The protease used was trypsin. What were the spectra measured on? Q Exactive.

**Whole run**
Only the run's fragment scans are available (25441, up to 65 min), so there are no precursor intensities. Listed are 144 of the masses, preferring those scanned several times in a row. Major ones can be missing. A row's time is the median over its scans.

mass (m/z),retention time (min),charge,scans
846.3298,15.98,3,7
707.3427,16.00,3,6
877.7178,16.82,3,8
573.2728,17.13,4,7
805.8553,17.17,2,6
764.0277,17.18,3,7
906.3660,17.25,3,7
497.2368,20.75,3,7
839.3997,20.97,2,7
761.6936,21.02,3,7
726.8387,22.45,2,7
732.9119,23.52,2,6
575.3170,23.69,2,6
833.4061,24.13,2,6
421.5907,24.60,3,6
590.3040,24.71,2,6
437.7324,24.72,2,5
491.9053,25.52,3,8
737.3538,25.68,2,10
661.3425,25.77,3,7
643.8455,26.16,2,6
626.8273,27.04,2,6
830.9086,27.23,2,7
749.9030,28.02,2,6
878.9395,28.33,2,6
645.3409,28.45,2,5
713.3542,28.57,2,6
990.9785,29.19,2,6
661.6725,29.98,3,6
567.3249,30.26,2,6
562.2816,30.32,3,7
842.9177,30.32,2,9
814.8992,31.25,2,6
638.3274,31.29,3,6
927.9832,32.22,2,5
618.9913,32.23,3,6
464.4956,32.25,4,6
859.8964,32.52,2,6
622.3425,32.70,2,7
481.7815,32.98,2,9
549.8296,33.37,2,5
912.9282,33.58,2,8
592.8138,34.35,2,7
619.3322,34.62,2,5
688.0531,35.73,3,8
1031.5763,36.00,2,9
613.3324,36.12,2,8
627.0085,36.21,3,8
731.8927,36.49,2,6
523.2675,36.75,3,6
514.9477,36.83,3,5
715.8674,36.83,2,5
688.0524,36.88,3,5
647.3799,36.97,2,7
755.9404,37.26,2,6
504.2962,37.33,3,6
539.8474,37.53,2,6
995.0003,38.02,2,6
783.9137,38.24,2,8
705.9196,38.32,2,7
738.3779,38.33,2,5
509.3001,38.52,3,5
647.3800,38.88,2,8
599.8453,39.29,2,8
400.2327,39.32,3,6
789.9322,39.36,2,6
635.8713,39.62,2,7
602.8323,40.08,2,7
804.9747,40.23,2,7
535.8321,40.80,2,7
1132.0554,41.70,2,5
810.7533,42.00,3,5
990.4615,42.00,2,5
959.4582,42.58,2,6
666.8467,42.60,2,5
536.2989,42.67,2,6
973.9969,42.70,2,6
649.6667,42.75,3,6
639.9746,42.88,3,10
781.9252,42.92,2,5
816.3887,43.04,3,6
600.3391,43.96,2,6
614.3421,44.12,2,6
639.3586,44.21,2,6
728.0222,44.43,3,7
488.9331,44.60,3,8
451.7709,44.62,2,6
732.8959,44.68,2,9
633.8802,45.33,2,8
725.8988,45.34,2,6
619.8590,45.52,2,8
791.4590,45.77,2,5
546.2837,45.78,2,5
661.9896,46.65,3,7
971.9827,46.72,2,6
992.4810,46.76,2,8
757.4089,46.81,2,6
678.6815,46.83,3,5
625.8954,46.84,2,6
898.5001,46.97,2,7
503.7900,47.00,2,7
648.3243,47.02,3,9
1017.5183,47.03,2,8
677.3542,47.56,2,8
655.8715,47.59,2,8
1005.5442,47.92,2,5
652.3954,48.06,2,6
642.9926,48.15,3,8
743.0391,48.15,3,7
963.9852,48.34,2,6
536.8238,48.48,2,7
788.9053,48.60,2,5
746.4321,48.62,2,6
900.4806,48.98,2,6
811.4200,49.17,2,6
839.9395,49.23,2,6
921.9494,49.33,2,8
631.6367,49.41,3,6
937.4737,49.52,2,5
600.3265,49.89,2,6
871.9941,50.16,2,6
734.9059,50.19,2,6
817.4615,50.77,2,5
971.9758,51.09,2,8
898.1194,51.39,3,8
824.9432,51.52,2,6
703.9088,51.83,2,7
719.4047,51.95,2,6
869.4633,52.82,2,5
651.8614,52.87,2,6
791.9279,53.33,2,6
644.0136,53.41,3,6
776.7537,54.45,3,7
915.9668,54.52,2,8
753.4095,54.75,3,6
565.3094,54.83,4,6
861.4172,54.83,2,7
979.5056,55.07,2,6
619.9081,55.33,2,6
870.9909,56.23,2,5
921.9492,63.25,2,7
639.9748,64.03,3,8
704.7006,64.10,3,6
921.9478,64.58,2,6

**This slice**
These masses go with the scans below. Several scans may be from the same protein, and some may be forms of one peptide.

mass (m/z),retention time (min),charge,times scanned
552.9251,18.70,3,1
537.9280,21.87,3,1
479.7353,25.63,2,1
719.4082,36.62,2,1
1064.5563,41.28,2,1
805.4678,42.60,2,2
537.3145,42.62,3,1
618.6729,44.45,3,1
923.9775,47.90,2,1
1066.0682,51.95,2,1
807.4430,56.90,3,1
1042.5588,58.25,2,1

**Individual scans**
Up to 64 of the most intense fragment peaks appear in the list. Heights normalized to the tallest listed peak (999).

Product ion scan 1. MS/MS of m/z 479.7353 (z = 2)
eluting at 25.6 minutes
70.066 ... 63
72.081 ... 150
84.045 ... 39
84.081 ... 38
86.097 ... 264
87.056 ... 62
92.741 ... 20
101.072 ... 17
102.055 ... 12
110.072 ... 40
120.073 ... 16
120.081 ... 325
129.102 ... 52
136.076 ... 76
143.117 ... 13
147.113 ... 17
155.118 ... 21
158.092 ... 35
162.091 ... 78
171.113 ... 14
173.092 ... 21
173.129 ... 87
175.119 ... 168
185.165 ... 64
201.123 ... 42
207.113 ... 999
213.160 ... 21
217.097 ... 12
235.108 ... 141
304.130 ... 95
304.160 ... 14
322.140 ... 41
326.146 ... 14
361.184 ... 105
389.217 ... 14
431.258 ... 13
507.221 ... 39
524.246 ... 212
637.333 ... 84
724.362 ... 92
First choice: SFSLYGER
Estimated probability: 99%
Ions assigned: 84.045 Imm-E-18, 86.097 Imm-L/I, 102.055 Imm-E, 120.081 Imm-F, 136.076 Imm-Y, 158.092 y_1-17, 173.129 int(SL-28), 175.119 y_1, 201.123 int(SL), 207.113 a_2, 217.097 b_2-18, 235.108 b_2, 304.130 b_3-18, 304.160 y_2, 322.140 b_3, 361.184 y_3, 507.221 y_4-17, 524.246 y_4, 637.333 y_5, 724.362 y_6

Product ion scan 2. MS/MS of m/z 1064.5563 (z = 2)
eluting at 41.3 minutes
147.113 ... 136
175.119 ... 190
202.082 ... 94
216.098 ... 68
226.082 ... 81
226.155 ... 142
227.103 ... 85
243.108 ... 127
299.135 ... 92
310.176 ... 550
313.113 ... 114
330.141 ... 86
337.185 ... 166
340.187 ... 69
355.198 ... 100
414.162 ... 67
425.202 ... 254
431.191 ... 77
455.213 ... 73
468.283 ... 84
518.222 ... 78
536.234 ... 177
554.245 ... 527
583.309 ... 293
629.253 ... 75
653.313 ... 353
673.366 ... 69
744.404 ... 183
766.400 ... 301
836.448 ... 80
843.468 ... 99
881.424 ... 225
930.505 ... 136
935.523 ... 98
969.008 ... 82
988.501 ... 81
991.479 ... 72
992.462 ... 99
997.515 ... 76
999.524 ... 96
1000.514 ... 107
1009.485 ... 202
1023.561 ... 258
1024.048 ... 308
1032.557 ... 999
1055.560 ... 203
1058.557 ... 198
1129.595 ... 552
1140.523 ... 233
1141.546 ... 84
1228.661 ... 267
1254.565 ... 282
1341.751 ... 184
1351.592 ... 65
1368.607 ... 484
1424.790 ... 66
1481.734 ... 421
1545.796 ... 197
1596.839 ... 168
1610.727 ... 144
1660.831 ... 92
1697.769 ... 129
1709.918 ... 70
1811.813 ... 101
First choice: KPELDGM(+15.99)LVAQSVAQQLER
Estimated probability: 99%
Ions assigned: 175.119 y_1, 226.155 b_2, 337.185 b_3-18, 340.187 int(PEL), 355.198 b_3, 455.213 int(PELD), 468.283 b_4, 583.309 b_5, 673.366 y_5, 744.404 y_6, 836.448 b_8-64, 843.468 y_7, 930.505 y_8, 935.523 b_9-64, 999.524 b_9, 1000.514 y_18^2, 1032.557 p-64^2, 1055.560 p-18^2, 1058.557 y_9, 1129.595 y_10, 1228.661 y_11, 1341.751 y_12, 1424.790 y_13-64, 1545.796 y_14, 1596.839 y_15-64, 1660.831 y_15, 1709.918 y_16-64
Further peaks fit a co-eluting peptide: TSQNSELNNMQDLVEDYK (2+), giving 147.113 y_1, 310.176 y_2, 425.202 y_3, 431.191 b_4, 518.222 b_5, 554.245 y_4, 653.313 y_5, 766.400 y_6, 881.424 y_7, 1009.485 y_8, 1140.523 y_9, 1254.565 y_10, 1368.607 y_11, 1610.727 y_13, 1697.769 y_14, 1811.813 y_15

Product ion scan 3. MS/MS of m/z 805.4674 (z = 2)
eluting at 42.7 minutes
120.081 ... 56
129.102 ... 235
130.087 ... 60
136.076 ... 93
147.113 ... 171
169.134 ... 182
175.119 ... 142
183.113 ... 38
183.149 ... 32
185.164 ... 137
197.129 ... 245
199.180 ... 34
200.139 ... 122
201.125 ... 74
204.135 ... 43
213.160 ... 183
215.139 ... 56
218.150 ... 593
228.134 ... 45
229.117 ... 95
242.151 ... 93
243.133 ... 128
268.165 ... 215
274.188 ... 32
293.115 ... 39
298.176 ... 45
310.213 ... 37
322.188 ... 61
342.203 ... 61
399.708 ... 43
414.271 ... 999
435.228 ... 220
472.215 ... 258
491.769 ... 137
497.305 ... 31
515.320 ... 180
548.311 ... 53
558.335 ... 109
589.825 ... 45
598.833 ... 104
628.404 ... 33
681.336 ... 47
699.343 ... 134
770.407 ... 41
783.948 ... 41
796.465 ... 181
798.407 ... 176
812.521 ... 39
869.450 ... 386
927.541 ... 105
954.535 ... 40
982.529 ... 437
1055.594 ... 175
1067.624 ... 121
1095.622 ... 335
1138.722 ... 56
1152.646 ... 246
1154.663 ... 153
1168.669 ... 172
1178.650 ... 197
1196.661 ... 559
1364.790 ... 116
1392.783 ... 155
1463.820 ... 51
First choice: ERADNLVALLTPVAK
Estimated probability: 90%
Alternative assignments: READNLVALLTPVAK (5%)
Ions assigned, taking the likeliest candidate: 129.102 y_1-18, 130.087 y_1-17, 147.113 y_1, 169.134 int(PV-28), 185.164 int(LV-28), 197.129 int(PV), 200.139 y_2-18, 201.125 y_2-17, 213.160 int(LV), 215.139 int(LT), 218.150 y_2, 228.134 int(NL), 268.165 int(PVA), 298.176 int(TPV), 399.708 b_7^2, 414.271 y_4, 435.228 b_8^2, 472.215 b_4, 491.769 b_9^2, 497.305 y_5-18, 515.320 y_5, 548.311 b_10^2, 589.825 b_11-18^2, 598.833 b_11^2, 628.404 y_6, 681.336 b_6-18, 699.343 b_6, 796.465 p-18^2, 798.407 b_7, 812.521 y_8, 869.450 b_8, 954.535 a_9, 982.529 b_9, 1067.624 a_10, 1095.622 b_10, 1138.722 y_11, 1168.669 a_11, 1178.650 b_11-18, 1196.661 b_11, 1364.790 a_13, 1392.783 b_13, 1463.820 b_14

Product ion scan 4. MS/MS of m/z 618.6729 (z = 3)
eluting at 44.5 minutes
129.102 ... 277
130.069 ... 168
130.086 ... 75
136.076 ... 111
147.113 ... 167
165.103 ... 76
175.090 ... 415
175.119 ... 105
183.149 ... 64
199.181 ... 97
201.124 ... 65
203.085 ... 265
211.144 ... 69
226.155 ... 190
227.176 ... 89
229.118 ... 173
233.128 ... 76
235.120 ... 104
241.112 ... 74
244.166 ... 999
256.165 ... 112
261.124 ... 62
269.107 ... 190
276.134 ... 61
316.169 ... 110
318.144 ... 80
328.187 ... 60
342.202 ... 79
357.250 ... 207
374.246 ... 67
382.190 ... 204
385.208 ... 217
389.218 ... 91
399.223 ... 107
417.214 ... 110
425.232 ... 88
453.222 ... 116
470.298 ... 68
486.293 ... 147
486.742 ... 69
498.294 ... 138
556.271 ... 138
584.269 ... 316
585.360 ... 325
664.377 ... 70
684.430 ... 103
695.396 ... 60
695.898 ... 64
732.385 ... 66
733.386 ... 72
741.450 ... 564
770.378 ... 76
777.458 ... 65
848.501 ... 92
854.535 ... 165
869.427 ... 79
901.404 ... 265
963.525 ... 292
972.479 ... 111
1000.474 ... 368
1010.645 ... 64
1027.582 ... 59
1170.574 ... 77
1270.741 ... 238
First choice: MAIMHPYGVIGVVELPK
Estimated probability: 99%
Ions assigned: 129.102 y_1-18, 130.086 y_1-17, 136.076 Imm-Y, 147.113 y_1, 175.090 a_2, 183.149 int(LP-28), 201.124 int(VE-28), 203.085 b_2, 211.144 int(LP), 226.155 y_2-18, 229.118 int(VE), 233.128 int(PY-28), 235.120 int(HP), 241.112 int(MH-28), 244.166 y_2, 256.165 int(GVV), 261.124 int(PY), 269.107 int(MH), 316.169 b_3, 318.144 int(PYG), 328.187 int(VVE), 342.202 int(VEL), 357.250 y_3, 382.190 int(IMH), 385.208 int(GVVE), 417.214 int(PYGV), 486.293 y_4, 556.271 a_5, 584.269 b_5, 585.360 y_5, 684.430 y_6, 695.396 y_13-18^2, 695.898 y_13-18^2 M+1, 741.450 y_7, 854.535 y_8, 901.404 b_8, 972.479 a_9, 1000.474 b_9, 1170.574 b_11, 1270.741 y_12

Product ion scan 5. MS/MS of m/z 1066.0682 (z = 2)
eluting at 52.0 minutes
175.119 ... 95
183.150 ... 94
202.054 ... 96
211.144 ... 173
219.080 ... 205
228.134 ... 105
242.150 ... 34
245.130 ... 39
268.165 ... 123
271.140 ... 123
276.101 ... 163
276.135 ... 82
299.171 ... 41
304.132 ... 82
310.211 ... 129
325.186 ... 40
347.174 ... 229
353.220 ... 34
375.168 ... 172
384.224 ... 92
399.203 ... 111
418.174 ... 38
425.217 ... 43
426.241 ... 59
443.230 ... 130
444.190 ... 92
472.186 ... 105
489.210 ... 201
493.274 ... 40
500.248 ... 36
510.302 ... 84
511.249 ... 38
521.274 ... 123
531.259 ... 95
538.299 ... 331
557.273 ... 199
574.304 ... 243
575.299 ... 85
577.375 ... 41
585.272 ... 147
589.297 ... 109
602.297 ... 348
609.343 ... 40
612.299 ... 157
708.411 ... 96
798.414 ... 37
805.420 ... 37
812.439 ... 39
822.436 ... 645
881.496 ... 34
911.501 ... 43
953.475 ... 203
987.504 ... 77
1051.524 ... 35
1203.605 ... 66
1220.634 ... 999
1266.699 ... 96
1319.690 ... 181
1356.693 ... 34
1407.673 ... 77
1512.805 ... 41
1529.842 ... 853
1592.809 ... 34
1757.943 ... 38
First choice: AM(+15.99)GVNIPIVPGIMPITNYSK
Estimated probability: 99%
Ions assigned: 183.150 int(IP-28), 211.144 int(IP), 219.080 b_2, 228.134 int(NI), 245.130 int(IM), 268.165 int(PGI), 271.140 int(GVN), 276.101 b_3, 304.132 int(M(+15.99)GV), 310.211 int(PIV), 325.186 int(NIP), 347.174 a_4, 375.168 b_4, 384.224 int(GVNI), 399.203 int(PGIM), 418.174 int(M(+15.99)GVN), 425.217 b_5-64, 443.230 int(MPIT), 472.186 b_5-17, 489.210 b_5, 511.249 y_4, 538.299 b_6-64, 574.304 a_6, 585.272 b_6-17, 589.297 int(PITNY), 602.297 b_6, 609.343 int(PGIMPI), 612.299 y_5, 812.439 b_8, 822.436 y_7, 911.501 b_9, 953.475 y_8, 1203.605 y_11-17, 1220.634 y_11, 1319.690 y_12, 1512.805 y_14-17, 1529.842 y_14

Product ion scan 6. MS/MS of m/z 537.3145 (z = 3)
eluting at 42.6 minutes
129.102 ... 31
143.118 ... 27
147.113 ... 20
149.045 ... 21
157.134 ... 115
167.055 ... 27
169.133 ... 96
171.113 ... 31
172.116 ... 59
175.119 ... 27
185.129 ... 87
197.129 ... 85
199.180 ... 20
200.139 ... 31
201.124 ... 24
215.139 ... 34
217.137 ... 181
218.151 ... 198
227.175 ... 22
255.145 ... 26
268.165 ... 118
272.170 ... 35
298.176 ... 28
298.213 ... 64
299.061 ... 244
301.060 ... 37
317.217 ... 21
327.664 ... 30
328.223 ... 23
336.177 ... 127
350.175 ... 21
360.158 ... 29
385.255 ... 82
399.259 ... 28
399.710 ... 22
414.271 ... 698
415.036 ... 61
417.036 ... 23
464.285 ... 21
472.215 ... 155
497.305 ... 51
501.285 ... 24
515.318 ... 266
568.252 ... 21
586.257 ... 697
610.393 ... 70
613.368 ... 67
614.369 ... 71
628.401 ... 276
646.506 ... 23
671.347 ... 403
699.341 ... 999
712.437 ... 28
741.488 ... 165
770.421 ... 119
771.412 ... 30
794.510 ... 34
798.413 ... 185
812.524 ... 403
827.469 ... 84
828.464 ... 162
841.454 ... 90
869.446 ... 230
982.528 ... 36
Same neutral mass as scan 3, at another charge and at about the same time. The peaks in common include scan 3's b_8, b_9, y_1, y_2, y_4, y_5, y_6 and y_8.
First choice: ERADNLVALLTPVAK
Estimated probability: 99%
Ions assigned: 129.102 y_1-18, 143.118 int(VA-28), 147.113 y_1, 157.134 int(AL-28), 169.133 int(PV-28), 171.113 int(VA), 185.129 int(AL), 197.129 int(PV), 199.180 int(LL-28), 200.139 y_2-18, 201.124 y_2-17, 215.139 int(LT), 218.151 y_2, 227.175 int(LL), 268.165 int(PVA), 298.176 int(TPV), 298.213 int(ALL), 317.217 y_3, 328.223 int(LLT), 350.175 b_6^2, 399.259 int(ALLT), 399.710 b_7^2, 414.271 y_4, 472.215 b_4, 497.305 y_5-18, 515.318 y_5, 568.252 b_5-18, 586.257 b_5, 610.393 y_6-18, 628.401 y_6, 671.347 a_6, 699.341 b_6, 741.488 y_7, 794.510 y_8-18, 798.413 b_7, 812.524 y_8, 841.454 a_8, 869.446 b_8, 982.528 b_9
Further peaks fit a co-eluting peptide: MLDVLDIPR (2+), giving 175.119 y_1, 272.170 y_2, 360.158 b_3, 385.255 y_3, 613.368 y_5, 712.437 y_6

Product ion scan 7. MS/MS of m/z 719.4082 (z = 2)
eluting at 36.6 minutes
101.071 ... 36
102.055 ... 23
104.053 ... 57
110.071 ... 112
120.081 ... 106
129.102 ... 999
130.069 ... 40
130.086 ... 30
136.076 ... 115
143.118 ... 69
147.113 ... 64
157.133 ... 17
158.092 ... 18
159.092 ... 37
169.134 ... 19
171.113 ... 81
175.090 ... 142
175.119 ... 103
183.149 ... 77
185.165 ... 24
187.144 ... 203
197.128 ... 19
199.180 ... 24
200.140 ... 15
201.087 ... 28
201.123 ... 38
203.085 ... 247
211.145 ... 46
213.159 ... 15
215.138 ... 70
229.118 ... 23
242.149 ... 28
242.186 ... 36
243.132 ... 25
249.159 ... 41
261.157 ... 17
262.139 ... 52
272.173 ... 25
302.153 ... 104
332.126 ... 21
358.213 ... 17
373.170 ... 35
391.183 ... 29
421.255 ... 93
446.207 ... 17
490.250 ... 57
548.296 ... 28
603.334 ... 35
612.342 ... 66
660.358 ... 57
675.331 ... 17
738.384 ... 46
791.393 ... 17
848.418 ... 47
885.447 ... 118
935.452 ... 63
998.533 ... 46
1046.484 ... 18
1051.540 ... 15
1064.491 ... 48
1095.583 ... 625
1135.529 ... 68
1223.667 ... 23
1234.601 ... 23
First choice: TLKPIFTTDFVR
Estimated probability: 50%
Alternative assignments: TLKPLFTTDFVR (50%)
Ions assigned, taking the likeliest candidate: 120.081 Imm-F, 158.092 y_1-17, 175.119 y_1, 187.144 a_2, 197.128 b_2-18, 215.138 b_2, 358.213 int(PIF), 421.255 y_3, 548.296 y_9^2, 603.334 y_10-18^2, 612.342 y_10^2, 675.331 int(PIFTTD), 738.384 y_6, 885.447 y_7, 998.533 y_8, 1095.583 y_9, 1223.667 y_10
Further peaks fit a co-eluting peptide: MAVAESGMGIVEDK (2+), giving 147.113 y_1, 203.085 b_2, 262.139 y_2, 302.153 b_3, 391.183 y_3, 490.250 y_4, 660.358 y_6, 791.393 y_7, 848.418 y_8, 935.452 y_9, 1064.491 y_10, 1135.529 y_11, 1234.601 y_12

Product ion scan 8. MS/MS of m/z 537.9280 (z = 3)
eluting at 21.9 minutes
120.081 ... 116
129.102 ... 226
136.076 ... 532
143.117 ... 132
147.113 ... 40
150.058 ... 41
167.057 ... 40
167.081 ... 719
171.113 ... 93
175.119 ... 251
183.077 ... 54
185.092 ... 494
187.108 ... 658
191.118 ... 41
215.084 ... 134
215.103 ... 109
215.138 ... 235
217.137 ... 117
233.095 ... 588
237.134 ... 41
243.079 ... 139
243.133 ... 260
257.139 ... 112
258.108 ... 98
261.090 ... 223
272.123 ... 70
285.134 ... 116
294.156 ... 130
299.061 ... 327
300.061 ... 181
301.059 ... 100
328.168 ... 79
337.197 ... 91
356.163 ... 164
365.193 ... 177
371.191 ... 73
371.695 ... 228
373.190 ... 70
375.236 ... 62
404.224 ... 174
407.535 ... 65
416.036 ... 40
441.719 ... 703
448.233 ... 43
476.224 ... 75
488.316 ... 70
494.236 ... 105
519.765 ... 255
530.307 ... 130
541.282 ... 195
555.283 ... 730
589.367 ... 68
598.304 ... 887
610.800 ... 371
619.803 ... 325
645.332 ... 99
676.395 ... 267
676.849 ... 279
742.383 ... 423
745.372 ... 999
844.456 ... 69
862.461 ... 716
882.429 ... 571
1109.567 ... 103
First choice: EMLEAGVHFGHQTR
Estimated probability: 99%
Ions assigned: 120.081 Imm-F, 175.119 y_1, 215.138 int(LE-28), 233.095 a_2, 237.134 int(VH), 243.079 b_2-18, 243.133 int(LE), 257.139 int(HF-28), 258.108 int(EAG), 261.090 b_2, 285.134 int(HF), 294.156 int(GVH), 356.163 b_3-18, 365.193 int(AGVH), 371.191 int(LEAG), 373.190 y_6^2, 404.224 y_3, 441.719 y_7^2, 519.765 y_9^2, 541.282 y_4, 555.283 y_10^2, 598.304 y_5, 610.800 y_11-18^2, 619.803 y_11^2, 745.372 y_6, 882.429 y_7, 1109.567 y_10

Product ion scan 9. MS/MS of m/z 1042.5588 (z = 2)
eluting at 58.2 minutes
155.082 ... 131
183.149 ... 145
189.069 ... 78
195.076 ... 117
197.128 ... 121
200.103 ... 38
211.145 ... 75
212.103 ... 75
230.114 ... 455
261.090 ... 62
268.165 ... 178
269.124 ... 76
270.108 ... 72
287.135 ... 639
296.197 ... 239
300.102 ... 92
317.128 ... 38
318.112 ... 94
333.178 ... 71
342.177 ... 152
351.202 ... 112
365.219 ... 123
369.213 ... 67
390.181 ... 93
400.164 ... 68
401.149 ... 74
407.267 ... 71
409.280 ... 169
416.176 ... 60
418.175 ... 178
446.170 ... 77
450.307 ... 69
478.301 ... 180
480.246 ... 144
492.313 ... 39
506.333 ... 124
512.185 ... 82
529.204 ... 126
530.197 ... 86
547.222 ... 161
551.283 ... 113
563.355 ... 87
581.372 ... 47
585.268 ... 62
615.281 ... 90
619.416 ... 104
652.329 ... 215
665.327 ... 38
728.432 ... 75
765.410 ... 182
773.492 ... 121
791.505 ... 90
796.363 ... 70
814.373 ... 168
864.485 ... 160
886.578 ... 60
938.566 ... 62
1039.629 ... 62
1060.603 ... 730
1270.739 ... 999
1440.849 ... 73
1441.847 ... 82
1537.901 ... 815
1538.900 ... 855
First choice: TQGMEPGLPIPVVITAFADK
Estimated probability: 99%
Ions assigned: 155.082 int(PG), 183.149 int(LP-28), 189.069 int(GM), 197.128 int(PV), 211.145 int(LP), 212.103 b_2-18, 230.114 b_2, 261.090 int(ME), 268.165 int(PGL), 269.124 b_3-18, 270.108 b_3-17, 287.135 b_3, 296.197 int(PVV), 300.102 int(GME-18), 317.128 int(QGM), 318.112 int(GME), 333.178 y_3, 365.219 int(PGLP), 390.181 a_4, 400.164 b_4-18, 401.149 b_4-17, 407.267 int(PIPV), 409.280 int(IPVV), 418.175 b_4, 446.170 int(QGME), 478.301 int(PGLPI), 480.246 y_4, 506.333 int(PIPVV), 529.204 b_5-18, 530.197 b_5-17, 547.222 b_5, 551.283 y_5, 619.416 int(PIPVVI), 652.329 y_6, 765.410 y_7, 796.363 b_8-18, 814.373 b_8, 864.485 y_8, 1060.603 y_10, 1270.739 y_12, 1440.849 y_14, 1441.847 y_14 M+1, 1537.901 y_15, 1538.900 y_15 M+1

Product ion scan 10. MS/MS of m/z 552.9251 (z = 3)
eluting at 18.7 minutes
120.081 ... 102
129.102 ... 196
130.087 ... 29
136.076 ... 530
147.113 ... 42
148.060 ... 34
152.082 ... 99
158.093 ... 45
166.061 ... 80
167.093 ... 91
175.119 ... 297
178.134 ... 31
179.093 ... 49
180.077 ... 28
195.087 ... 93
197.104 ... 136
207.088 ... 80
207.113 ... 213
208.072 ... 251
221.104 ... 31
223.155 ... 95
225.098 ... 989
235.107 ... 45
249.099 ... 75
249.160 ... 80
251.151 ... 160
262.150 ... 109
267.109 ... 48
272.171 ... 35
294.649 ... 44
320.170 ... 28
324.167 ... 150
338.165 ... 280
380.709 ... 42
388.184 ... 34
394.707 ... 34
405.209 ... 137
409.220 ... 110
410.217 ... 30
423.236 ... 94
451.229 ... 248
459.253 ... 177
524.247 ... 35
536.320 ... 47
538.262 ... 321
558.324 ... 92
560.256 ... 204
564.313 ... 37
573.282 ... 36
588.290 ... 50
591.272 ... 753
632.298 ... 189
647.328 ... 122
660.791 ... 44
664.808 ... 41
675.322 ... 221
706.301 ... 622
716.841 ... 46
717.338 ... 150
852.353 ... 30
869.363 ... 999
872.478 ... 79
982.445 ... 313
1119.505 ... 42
First choice: SHLAEHLYDGETER
Estimated probability: 99%
Ions assigned: 136.076 Imm-Y, 158.093 y_1-17, 175.119 y_1, 197.104 a_2, 207.088 b_2-18, 223.155 int(HL-28), 225.098 b_2, 249.099 int(EH-18), 251.151 int(HL), 267.109 int(EH), 320.170 b_3-18, 338.165 b_6^2, 388.184 y_3-17, 394.707 b_7^2, 405.209 y_3, 409.220 b_4, 451.229 int(HLAE), 538.262 b_5, 560.256 y_9^2, 591.272 y_5, 647.328 a_6, 675.322 b_6, 706.301 y_6, 716.841 y_12^2, 869.363 y_7, 982.445 y_8, 1119.505 y_9

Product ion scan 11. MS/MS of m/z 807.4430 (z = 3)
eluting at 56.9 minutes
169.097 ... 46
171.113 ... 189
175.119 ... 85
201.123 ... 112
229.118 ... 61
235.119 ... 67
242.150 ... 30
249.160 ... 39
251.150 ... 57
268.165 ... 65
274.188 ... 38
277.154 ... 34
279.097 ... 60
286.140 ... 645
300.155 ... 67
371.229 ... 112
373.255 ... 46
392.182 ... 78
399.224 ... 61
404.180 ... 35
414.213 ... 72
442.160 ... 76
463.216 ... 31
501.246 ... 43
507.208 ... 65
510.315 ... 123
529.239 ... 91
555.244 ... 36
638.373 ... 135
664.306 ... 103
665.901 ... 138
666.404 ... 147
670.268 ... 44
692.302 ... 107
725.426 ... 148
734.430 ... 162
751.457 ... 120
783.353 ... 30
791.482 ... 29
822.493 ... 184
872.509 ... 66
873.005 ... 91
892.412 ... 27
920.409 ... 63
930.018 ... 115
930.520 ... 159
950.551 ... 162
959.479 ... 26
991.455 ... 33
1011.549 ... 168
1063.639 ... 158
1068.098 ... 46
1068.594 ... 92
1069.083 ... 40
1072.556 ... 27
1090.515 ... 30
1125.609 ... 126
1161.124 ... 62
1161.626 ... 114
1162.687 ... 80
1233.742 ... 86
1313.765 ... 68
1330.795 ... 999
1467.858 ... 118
First choice: VADLYDYLHPAVLQALQHVVR
Estimated probability: 99%
Ions assigned: 169.097 int(PA), 171.113 b_2, 175.119 y_1, 201.123 int(DL-28), 229.118 int(DL), 235.119 int(HP), 242.150 int(LQ), 249.160 int(LY-28), 251.150 int(LH), 268.165 int(PAV), 274.188 y_2, 277.154 int(LY), 279.097 int(YD), 286.140 b_3, 300.155 int(ADL), 371.229 a_4, 373.255 y_3, 392.182 int(DLY), 399.224 b_4, 414.213 int(YLH), 442.160 int(YDY), 463.216 int(ADLY), 507.208 int(DLYD), 510.315 y_4, 529.239 int(DYLH), 555.244 int(LYDY), 638.373 y_5, 665.901 y_12^2, 666.404 y_12^2 M+1, 734.430 y_13^2, 751.457 y_6, 822.493 y_7, 872.509 y_15^2, 873.005 y_15^2 M+1, 930.018 y_16^2, 930.520 y_16^2 M+1, 950.551 y_8, 1011.549 y_17^2, 1063.639 y_9, 1068.098 y_18^2, 1068.594 y_18^2 M+1, 1090.515 b_9, 1125.609 y_19^2, 1161.124 y_20^2, 1161.626 y_20^2 M+1, 1233.742 y_11, 1313.765 y_12-17, 1330.795 y_12, 1467.858 y_13

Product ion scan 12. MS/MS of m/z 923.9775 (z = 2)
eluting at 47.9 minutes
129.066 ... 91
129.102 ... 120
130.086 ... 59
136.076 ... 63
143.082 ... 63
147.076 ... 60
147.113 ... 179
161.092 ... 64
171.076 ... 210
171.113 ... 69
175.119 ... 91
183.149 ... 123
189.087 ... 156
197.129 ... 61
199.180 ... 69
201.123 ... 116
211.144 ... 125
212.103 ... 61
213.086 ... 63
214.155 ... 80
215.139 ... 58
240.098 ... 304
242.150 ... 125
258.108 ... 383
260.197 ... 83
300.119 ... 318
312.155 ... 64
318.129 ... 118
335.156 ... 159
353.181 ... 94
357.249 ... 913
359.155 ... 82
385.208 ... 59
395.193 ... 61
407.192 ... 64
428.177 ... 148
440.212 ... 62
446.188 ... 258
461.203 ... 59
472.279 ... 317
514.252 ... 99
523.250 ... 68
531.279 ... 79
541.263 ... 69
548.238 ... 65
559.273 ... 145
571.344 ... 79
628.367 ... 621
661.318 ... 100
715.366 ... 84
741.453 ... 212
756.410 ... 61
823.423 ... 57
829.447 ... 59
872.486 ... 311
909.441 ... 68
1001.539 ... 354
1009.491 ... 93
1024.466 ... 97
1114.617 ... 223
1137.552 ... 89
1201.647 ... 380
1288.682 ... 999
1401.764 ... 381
First choice: STEQLSSLEMIGVDPLK
Estimated probability: 99%
Ions assigned: 129.102 y_1-18, 130.086 y_1-17, 147.113 y_1, 161.092 a_2, 171.076 b_2-18, 171.113 int(IG), 183.149 int(PL-28), 189.087 b_2, 201.123 int(LS), 211.144 int(PL), 213.086 int(DP), 214.155 int(QL-28), 240.098 int(EQ-18), 242.150 int(QL), 258.108 int(EQ), 260.197 y_2, 300.119 b_3-18, 312.155 int(VDP), 318.129 b_3, 357.249 y_3, 359.155 int(TEQ), 385.208 int(IGVD), 428.177 b_4-18, 446.188 b_4, 461.203 int(SLEM), 472.279 y_4, 531.279 a_5, 541.263 b_5-18, 559.273 b_5, 571.344 y_5, 628.367 y_6, 741.453 y_7, 756.410 y_14-18^2, 872.486 y_8, 1001.539 y_9, 1114.617 y_10, 1201.647 y_11, 1288.682 y_12, 1401.764 y_13

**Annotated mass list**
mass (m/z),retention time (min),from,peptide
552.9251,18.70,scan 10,SHLAEHLYDGETER
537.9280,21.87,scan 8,EMLEAGVHFGHQTR
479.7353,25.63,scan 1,SFSLYGER
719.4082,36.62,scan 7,TLKPIFTTDFVR (I or L uncertain)
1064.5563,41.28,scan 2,KPELDGM(+15.99)LVAQSVAQQLER
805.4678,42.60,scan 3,ERADNLVALLTPVAK
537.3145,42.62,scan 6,ERADNLVALLTPVAK
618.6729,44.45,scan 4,MAIMHPYGVIGVVELPK
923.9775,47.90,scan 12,STEQLSSLEMIGVDPLK
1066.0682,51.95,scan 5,AM(+15.99)GVNIPIVPGIMPITNYSK
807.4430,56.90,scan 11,VADLYDYLHPAVLQALQHVVR
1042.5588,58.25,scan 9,TQGMEPGLPIPVVITAFADK